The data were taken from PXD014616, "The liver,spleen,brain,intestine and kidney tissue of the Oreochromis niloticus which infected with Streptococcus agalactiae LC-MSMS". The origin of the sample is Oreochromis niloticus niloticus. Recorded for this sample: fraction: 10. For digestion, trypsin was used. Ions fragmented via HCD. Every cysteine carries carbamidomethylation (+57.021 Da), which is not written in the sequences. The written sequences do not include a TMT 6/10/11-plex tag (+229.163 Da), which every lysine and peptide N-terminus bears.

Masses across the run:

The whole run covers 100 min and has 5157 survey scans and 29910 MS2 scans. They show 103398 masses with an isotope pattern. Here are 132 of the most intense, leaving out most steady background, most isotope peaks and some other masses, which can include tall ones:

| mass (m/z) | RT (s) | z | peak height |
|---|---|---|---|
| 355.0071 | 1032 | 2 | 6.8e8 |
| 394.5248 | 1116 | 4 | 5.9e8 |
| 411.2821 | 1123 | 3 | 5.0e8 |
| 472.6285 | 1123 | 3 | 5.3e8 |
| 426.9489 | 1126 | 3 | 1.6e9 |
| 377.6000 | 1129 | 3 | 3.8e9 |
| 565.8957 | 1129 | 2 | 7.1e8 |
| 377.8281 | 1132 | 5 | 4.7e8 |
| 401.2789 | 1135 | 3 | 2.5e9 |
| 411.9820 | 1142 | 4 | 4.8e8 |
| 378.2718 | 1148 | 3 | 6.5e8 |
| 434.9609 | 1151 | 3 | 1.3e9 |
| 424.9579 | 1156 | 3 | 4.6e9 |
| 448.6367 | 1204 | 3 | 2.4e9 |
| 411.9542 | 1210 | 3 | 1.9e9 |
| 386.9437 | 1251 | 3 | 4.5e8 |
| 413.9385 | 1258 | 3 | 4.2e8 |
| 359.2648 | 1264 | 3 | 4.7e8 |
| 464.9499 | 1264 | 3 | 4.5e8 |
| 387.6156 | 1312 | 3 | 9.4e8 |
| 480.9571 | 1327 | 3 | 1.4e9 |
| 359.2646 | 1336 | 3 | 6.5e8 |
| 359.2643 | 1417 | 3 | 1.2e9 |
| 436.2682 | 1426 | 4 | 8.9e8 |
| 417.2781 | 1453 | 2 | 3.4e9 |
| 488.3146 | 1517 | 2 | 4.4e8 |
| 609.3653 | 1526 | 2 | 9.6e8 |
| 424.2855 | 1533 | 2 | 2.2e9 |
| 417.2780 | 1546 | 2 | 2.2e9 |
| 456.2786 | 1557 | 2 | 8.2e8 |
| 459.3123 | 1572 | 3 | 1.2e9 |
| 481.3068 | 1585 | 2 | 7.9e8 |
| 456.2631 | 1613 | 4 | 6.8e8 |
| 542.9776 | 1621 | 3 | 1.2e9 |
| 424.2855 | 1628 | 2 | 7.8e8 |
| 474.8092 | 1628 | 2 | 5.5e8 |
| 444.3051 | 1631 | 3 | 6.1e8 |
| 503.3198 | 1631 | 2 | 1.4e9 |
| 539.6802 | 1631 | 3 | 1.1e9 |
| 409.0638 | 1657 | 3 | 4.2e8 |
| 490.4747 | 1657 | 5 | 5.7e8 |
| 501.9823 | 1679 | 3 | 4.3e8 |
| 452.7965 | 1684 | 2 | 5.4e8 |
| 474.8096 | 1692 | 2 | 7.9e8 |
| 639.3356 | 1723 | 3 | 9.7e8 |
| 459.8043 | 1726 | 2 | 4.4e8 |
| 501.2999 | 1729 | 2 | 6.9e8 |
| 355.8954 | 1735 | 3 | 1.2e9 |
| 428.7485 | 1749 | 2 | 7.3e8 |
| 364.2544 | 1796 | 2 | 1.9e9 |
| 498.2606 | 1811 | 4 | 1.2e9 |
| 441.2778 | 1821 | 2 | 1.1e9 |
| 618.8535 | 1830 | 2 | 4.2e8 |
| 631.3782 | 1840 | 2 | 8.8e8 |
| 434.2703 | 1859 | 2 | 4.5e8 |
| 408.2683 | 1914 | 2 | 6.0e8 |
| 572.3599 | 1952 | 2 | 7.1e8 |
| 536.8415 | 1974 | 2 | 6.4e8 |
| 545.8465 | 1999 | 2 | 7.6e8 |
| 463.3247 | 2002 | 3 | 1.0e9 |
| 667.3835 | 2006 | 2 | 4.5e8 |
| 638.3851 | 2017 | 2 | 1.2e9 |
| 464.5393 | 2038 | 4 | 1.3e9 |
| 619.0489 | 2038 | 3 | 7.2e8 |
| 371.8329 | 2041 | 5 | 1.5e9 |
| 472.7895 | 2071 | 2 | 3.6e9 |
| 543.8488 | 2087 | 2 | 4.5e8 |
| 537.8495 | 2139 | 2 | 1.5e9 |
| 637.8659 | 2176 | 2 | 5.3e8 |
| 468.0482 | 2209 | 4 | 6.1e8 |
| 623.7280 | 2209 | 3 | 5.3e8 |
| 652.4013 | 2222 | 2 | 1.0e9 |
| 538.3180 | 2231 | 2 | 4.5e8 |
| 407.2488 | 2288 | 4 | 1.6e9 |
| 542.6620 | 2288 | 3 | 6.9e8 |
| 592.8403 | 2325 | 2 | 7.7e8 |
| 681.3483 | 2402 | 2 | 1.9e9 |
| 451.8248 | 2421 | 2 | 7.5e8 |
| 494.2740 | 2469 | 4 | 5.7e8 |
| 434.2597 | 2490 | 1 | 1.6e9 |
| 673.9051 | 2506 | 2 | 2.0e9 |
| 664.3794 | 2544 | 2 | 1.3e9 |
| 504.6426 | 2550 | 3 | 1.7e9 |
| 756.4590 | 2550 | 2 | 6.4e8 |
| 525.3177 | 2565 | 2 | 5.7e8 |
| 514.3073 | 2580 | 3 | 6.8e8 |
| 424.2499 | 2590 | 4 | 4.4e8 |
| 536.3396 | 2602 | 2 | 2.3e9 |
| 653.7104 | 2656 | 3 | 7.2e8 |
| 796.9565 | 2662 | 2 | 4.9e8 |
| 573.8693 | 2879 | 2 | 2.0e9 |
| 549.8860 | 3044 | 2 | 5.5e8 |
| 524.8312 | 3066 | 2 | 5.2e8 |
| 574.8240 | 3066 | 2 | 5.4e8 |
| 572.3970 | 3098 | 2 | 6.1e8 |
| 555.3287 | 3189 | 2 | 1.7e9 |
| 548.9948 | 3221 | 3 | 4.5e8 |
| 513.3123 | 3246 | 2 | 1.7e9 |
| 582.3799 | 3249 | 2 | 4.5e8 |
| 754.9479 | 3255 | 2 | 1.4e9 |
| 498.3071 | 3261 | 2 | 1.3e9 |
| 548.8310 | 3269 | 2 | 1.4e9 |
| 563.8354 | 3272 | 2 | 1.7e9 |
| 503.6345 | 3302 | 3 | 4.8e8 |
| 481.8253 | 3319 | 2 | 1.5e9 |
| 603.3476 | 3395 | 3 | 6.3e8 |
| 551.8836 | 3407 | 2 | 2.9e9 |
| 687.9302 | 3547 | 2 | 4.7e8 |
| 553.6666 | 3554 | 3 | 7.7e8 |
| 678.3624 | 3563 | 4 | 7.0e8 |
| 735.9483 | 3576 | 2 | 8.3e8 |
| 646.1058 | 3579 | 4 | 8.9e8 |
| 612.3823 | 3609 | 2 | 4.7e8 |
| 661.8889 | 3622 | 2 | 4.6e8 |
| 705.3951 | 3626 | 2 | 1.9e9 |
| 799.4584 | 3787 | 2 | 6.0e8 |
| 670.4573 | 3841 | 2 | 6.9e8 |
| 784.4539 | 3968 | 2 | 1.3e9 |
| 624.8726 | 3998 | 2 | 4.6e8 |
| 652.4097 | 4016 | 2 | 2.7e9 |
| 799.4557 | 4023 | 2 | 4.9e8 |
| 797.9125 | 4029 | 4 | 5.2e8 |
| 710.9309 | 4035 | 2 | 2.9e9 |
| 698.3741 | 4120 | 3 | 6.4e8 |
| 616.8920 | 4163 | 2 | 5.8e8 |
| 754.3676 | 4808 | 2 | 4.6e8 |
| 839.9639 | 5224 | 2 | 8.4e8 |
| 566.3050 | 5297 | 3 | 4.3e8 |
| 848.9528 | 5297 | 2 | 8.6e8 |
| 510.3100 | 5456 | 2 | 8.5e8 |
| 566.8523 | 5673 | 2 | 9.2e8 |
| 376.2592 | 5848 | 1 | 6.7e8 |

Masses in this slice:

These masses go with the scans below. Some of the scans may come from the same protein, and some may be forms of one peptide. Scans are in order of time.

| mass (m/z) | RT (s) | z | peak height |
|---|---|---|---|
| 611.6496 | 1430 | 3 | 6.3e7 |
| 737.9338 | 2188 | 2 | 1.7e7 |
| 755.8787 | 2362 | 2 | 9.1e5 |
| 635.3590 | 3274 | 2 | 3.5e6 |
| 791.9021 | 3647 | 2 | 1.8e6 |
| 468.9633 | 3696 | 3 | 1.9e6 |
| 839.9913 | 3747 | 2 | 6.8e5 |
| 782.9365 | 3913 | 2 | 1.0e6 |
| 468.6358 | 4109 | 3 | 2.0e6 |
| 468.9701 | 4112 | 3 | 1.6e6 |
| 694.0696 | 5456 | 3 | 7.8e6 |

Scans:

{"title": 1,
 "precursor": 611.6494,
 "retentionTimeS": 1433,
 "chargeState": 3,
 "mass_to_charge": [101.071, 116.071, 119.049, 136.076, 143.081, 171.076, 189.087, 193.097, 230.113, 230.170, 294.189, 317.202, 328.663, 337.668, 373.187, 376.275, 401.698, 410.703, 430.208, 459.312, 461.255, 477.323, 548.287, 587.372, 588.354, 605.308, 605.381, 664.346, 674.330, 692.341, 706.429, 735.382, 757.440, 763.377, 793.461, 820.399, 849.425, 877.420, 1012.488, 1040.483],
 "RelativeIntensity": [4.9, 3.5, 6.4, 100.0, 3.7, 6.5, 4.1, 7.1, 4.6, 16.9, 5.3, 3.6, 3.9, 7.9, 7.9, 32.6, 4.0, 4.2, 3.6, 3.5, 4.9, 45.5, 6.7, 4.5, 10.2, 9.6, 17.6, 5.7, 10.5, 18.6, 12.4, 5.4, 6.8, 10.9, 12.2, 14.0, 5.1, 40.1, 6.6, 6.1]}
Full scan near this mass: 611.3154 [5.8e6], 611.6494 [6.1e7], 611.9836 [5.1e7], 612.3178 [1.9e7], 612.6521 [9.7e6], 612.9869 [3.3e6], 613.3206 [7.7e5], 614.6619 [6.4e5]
Assigned peaks: nothing assigned
Assignment: not identified

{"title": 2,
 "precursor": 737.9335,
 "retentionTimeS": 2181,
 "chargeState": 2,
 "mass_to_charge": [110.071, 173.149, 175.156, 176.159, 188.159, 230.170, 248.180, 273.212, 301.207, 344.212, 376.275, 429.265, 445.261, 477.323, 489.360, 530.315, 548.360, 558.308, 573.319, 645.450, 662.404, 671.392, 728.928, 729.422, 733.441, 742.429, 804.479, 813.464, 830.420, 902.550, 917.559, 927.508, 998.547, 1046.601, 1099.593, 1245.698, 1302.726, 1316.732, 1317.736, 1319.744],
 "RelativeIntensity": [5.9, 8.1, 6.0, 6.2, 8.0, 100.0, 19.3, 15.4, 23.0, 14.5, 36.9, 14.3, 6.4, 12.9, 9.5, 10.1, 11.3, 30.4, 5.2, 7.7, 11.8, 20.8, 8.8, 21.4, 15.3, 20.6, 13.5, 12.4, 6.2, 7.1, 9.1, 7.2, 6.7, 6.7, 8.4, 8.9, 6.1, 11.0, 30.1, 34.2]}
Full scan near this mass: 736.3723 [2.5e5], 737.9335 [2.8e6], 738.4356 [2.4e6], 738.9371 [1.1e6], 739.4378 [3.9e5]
Assigned peaks:
- 230.170: whole tag
- 273.212: a1
- 301.207: b1
- 376.275: y1
- 429.265: b2
- 477.323: y2
- 530.315: a3
- 548.360: y3
- 558.308: b3
- 662.404: y4
- 671.392: b4
- 728.928: precursor-H2O²⁺
- 729.422: precursor-NH3²⁺
- 733.441: y5
- 742.429: b5
- 804.479: y6
- 813.464: b6
- 917.559: y7
- 927.508: b7
- 998.547: b8
- 1046.601: y8
- 1099.593: b9
Assignment: AQELAANATK (99%)
From: Small nuclear ribonucleoprotein polypeptide B2 (snrpb2, I3JI71)
Probable co-eluting peptide: NTQGAEGVLK (2+), giving b2 445.261, y2 489.360, b3 573.319, y4 645.450, b6 830.420, y7 902.550

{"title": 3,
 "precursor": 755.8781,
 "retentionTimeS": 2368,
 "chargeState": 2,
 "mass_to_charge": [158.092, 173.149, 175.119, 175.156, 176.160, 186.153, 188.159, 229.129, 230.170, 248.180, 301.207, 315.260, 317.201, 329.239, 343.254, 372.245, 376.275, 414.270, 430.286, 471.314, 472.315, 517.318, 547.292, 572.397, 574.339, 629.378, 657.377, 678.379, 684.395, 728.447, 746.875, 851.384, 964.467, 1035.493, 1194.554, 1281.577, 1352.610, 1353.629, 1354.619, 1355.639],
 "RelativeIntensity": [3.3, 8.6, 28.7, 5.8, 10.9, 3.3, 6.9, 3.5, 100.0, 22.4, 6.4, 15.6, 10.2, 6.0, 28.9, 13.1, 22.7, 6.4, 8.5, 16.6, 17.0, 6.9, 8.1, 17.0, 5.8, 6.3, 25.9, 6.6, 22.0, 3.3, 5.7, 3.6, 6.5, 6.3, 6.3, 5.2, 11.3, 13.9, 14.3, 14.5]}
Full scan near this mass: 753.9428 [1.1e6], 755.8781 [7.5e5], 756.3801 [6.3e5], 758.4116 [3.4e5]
Assigned peaks:
- 158.092: y1-NH3
- 175.119: y1
- 229.129: y2-NH3
- 230.170: whole tag
- 317.201: b1
- 547.292: b3
- 746.875: precursor-H2O²⁺
- 851.384: y8
- 964.467: y9
- 1035.493: b8
- 1194.554: y11
Assignment: STELGGCTVMAR (90%)
From: Lectin, mannose-binding 2-like b (LOC100692306, I3K1Q9)

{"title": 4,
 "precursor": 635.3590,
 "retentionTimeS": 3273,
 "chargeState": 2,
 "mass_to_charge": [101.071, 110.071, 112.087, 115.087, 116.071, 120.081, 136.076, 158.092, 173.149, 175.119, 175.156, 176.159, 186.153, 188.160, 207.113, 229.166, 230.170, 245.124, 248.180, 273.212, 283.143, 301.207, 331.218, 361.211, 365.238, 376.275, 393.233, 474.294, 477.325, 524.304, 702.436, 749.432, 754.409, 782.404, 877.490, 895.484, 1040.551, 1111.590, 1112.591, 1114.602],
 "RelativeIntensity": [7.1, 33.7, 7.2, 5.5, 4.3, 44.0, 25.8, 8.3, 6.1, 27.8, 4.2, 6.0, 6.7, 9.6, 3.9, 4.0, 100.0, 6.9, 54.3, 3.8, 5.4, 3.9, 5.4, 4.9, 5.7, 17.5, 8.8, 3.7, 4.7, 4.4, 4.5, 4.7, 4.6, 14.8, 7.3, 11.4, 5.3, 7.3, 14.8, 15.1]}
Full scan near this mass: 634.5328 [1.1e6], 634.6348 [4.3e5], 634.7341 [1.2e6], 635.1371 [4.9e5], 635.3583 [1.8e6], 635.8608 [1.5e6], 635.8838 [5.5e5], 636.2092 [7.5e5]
Assigned peaks:
- 101.071: Imm-Q
- 112.087: Imm-R-NH3
- 120.081: Imm-F
- 136.076: Imm-Y
- 158.092: y1-NH3
- 175.119: y1
- 230.170: whole tag
- 245.124: y2-NH3
- 365.238: a1
- 393.233: b1
- 749.432: y7
- 754.409: a5
- 782.404: b5
- 877.490: y8
- 895.484: b6
Assignment: YQGGFLISR (85%)
From: Aminopeptidase (NPEPPS, A0A669EJ52)

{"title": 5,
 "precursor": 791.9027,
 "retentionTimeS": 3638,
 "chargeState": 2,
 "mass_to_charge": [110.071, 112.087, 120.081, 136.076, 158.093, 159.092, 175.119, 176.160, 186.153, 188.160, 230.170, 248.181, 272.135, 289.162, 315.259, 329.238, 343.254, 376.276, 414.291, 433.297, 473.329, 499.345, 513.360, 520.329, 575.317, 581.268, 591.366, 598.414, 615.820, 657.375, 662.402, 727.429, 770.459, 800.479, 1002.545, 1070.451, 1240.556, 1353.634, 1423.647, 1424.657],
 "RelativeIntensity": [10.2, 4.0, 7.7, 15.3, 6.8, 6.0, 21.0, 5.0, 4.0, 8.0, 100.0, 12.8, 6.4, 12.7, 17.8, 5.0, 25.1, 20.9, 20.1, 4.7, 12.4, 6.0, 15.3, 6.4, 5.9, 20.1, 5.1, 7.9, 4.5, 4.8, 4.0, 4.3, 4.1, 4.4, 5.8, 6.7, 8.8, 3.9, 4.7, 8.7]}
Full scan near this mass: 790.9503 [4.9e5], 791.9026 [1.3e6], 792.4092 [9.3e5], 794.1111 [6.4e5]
Assigned peaks:
- 112.087: Imm-R-NH3
- 136.076: Imm-Y
- 158.093: y1-NH3
- 159.092: Imm-W
- 175.119: y1
- 230.170: whole tag
- 272.135: y2-NH3
- 289.162: y2
- 315.259: a1
- 343.254: b1
- 414.291: b2
- 513.360: b3
- 581.268: y4
- 800.479: b5
- 1002.545: b7
- 1070.451: y8
- 1240.556: y10
Assignment: IAVWTSDYENR (99%)
From: Eukaryotic translation initiation factor 4eb (EIF4E, A0A669C2C5)

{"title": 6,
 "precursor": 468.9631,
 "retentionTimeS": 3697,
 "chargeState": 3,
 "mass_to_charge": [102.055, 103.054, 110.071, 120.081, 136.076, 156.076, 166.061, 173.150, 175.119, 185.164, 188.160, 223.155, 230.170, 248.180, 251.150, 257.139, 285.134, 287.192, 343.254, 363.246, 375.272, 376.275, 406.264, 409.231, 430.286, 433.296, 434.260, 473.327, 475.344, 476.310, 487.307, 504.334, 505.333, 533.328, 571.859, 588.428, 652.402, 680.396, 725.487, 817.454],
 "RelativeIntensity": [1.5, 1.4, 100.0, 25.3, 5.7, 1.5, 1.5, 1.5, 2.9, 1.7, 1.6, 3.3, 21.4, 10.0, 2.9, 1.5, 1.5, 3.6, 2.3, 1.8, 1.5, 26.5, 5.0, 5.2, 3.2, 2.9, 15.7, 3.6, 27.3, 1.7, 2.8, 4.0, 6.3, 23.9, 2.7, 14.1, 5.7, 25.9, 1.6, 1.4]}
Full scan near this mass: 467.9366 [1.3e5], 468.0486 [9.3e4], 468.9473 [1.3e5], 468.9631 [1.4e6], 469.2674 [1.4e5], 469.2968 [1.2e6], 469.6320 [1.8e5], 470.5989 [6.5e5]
Assigned peaks:
- 110.071: Imm-H
- 120.081: Imm-F
- 223.155: internal HL-CO
- 230.170: whole tag
- 251.150: internal HL
- 257.139: internal FH-CO
- 285.134: internal FH
- 287.192: b1
- 363.246: y4²⁺
- 376.275: y1
- 406.264: a2
- 409.231: b5²⁺
- 434.260: b2
- 475.344: y2
- 505.333: a3
- 533.328: b3
- 588.428: y3
- 652.402: a4
- 680.396: b4
- 725.487: y4
- 817.454: b5
Assignment: GFVFHLVK (99%)
From: Dedicator of cytokinesis 8 (DOCK8, I3KD30)

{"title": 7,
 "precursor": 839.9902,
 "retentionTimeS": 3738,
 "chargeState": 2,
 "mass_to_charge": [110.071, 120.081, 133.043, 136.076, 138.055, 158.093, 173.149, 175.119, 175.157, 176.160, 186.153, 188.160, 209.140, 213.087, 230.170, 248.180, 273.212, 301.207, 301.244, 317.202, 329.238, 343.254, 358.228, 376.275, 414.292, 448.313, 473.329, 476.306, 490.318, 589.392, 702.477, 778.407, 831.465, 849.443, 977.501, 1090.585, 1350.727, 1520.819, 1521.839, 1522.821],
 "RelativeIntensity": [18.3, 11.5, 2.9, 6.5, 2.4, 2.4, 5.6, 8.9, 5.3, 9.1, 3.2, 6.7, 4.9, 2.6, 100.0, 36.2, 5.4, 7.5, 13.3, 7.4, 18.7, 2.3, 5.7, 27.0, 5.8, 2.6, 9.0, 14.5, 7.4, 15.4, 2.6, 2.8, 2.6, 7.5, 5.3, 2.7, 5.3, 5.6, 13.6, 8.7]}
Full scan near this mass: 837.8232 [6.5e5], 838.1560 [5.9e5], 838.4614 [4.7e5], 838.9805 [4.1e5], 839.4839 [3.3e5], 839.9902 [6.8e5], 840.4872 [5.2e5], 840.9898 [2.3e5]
Assigned peaks:
- 120.081: Imm-F
- 133.043: Imm-C(cam)
- 230.170: whole tag
- 301.244: a1
- 329.238: b1
- 376.275: y1
- 448.313: a2
- 476.306: b2
- 490.318: y3
- 589.392: b3
- 702.477: b4
- 778.407: y5
- 849.443: y6
- 977.501: y7
- 1090.585: y8
- 1350.727: y10
Assignment: VFLIQACQGGK (99%)
From: Caspase 20, apoptosis-related cysteine peptidase (LOC100702676, A0A669CUP6)

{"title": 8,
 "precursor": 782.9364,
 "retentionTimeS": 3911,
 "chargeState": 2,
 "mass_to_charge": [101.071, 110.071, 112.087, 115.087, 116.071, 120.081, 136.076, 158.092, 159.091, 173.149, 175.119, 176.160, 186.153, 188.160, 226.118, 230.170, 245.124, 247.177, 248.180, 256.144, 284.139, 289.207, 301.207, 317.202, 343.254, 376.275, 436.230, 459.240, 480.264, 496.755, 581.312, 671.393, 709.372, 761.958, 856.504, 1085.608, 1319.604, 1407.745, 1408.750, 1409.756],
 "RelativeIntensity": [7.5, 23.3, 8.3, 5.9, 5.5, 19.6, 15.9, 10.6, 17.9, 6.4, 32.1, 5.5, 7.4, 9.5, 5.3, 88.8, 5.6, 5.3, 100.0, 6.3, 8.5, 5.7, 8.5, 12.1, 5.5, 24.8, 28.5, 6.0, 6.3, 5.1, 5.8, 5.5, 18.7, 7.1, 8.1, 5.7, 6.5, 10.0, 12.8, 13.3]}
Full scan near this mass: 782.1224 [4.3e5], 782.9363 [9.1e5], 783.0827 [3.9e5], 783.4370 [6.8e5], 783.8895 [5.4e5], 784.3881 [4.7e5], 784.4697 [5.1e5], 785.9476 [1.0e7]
Assigned peaks:
- 101.071: Imm-Q
- 112.087: Imm-R-NH3
- 136.076: Imm-Y
- 158.092: y1-NH3
- 159.091: Imm-W
- 175.119: y1
- 230.170: whole tag
- 245.124: y2-NH3
- 289.207: a1
- 317.202: b1
- 480.264: b2
- 581.312: b3
- 709.372: b4
- 856.504: y7
- 1085.608: y9
Assignment: SYTQPWLVVSR (85%)
From: Dedicator of cytokinesis 8 (DOCK8, I3KD30)

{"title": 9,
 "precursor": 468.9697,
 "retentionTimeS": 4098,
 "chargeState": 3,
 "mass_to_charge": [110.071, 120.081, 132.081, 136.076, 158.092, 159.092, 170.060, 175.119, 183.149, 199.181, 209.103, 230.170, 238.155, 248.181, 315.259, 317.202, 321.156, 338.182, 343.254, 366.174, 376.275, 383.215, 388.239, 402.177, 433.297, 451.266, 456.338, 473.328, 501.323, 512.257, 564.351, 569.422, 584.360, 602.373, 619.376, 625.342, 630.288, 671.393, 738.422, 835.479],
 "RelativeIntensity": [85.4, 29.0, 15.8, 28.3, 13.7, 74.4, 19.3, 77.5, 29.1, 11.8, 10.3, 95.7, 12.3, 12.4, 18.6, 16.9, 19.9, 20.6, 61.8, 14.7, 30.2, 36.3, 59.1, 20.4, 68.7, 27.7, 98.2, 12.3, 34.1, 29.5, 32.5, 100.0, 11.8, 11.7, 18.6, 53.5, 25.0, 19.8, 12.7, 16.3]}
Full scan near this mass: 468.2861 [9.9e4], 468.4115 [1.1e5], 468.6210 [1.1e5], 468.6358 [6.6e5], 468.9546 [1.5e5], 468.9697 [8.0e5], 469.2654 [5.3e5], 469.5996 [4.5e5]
Assigned peaks:
- 110.071: Imm-H
- 158.092: y1-NH3
- 175.119: y1
- 209.103: internal AH
- 230.170: whole tag
- 315.259: a1
- 343.254: b1
- 383.215: y3
- 456.338: b2
- 512.257: y4
- 569.422: b3
- 625.342: y5
- 738.422: y6
- 835.479: y7
Assignment: IIIPILEAHR selected as M+1 (99%)
From: Dedicator of cytokinesis 8 (DOCK8, I3KD30)

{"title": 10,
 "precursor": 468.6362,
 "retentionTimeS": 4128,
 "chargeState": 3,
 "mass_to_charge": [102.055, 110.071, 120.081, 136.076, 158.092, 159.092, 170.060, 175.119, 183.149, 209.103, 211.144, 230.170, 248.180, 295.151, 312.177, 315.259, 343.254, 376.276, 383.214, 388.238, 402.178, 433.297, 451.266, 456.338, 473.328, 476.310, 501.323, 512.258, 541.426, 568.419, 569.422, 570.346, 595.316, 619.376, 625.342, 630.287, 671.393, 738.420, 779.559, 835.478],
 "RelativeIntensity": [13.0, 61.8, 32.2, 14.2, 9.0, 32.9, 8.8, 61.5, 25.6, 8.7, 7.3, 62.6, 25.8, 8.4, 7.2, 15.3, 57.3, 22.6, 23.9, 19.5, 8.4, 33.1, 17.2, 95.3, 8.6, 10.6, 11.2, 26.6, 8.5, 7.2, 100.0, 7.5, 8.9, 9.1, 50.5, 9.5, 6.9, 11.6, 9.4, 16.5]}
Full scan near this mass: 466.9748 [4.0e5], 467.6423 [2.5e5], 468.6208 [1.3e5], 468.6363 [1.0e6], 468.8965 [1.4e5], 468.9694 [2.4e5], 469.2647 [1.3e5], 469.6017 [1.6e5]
Assigned peaks:
- 102.055: Imm-E
- 110.071: Imm-H
- 158.092: y1-NH3
- 175.119: y1
- 183.149: internal IP-CO
- 209.103: internal AH
- 211.144: internal IP
- 230.170: whole tag
- 295.151: y2-NH3
- 312.177: y2
- 315.259: a1
- 343.254: b1
- 383.214: y3
- 456.338: b2
- 512.258: y4
- 541.426: a3
- 569.422: b3
- 625.342: y5
- 738.420: y6
- 779.559: b5
- 835.478: y7
Assignment: IIIPILEAHR (99%)
From: Dedicator of cytokinesis 8 (DOCK8, I3KD30)

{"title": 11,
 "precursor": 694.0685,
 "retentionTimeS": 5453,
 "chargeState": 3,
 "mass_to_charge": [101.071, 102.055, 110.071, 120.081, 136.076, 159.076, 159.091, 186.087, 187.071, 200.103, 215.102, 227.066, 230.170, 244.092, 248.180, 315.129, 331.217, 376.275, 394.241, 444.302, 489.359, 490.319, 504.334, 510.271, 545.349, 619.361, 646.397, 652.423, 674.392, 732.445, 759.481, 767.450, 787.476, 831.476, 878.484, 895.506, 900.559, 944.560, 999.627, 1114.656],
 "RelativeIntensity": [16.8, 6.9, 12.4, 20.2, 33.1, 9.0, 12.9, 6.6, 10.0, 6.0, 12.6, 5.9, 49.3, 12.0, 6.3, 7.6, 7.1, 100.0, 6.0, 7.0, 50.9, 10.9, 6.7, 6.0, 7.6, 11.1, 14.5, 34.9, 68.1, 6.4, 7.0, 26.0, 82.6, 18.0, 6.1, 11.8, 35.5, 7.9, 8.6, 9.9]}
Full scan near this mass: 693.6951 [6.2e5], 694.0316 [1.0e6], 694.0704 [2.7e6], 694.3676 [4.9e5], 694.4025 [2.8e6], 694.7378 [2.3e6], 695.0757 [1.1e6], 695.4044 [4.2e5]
Assigned peaks:
- 101.071: Imm-Q
- 102.055: Imm-E
- 136.076: Imm-Y
- 159.076: internal DA-CO
- 187.071: internal DA
- 200.103: internal AQ
- 215.102: internal VD
- 230.170: whole tag
- 244.092: internal QD
- 315.129: internal DAQ
- 331.217: b1
- 376.275: y1
- 444.302: b2
- 489.359: y2
- 545.349: b3
- 646.397: a4
- 652.423: y3
- 674.392: b4
- 759.481: a5
- 767.450: y4
- 787.476: b5
- 878.484: y5-NH3
- 895.506: y5
- 900.559: b6
- 999.627: b7
- 1114.656: b8
Assignment: TLTELIVDAQDYIK (99%)
From: Upstream binding transcription factor (ubtf, A0A669DRL2)

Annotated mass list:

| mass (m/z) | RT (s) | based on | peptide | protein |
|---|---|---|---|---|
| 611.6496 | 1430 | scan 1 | unknown | - |
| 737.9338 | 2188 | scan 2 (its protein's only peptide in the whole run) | AQELAANATK | snrpb2 (rests on one peptide) |
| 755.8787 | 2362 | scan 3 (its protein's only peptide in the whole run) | STELGGCTVMAR | Lectin, mannose-binding 2-like b (I3K1Q9) (rests on one peptide) |
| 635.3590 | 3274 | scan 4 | YQGGFLISR | NPEPPS |
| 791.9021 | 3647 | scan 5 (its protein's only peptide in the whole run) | IAVWTSDYENR | EIF4E (rests on one peptide) |
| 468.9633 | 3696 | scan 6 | GFVFHLVK | DOCK8 |
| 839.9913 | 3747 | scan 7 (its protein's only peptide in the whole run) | VFLIQACQGGK | Caspase 20, apoptosis-related cysteine peptidase (A0A669CUP6) (rests on one peptide) |
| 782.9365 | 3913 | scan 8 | SYTQPWLVVSR | DOCK8 |
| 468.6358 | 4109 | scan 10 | IIIPILEAHR | DOCK8 |
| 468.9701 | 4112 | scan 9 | IIIPILEAHR selected as M+1 | DOCK8 |
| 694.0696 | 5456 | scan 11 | TLTELIVDAQDYIK | ubtf |

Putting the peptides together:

- Scans 6, 8, 9 and 10: 3 peptides of Dedicator of cytokinesis 8 (DOCK8, I3KD30). These scans cover residues 90-100, 1011-1018 and 1697-1706 of its 2023 residues.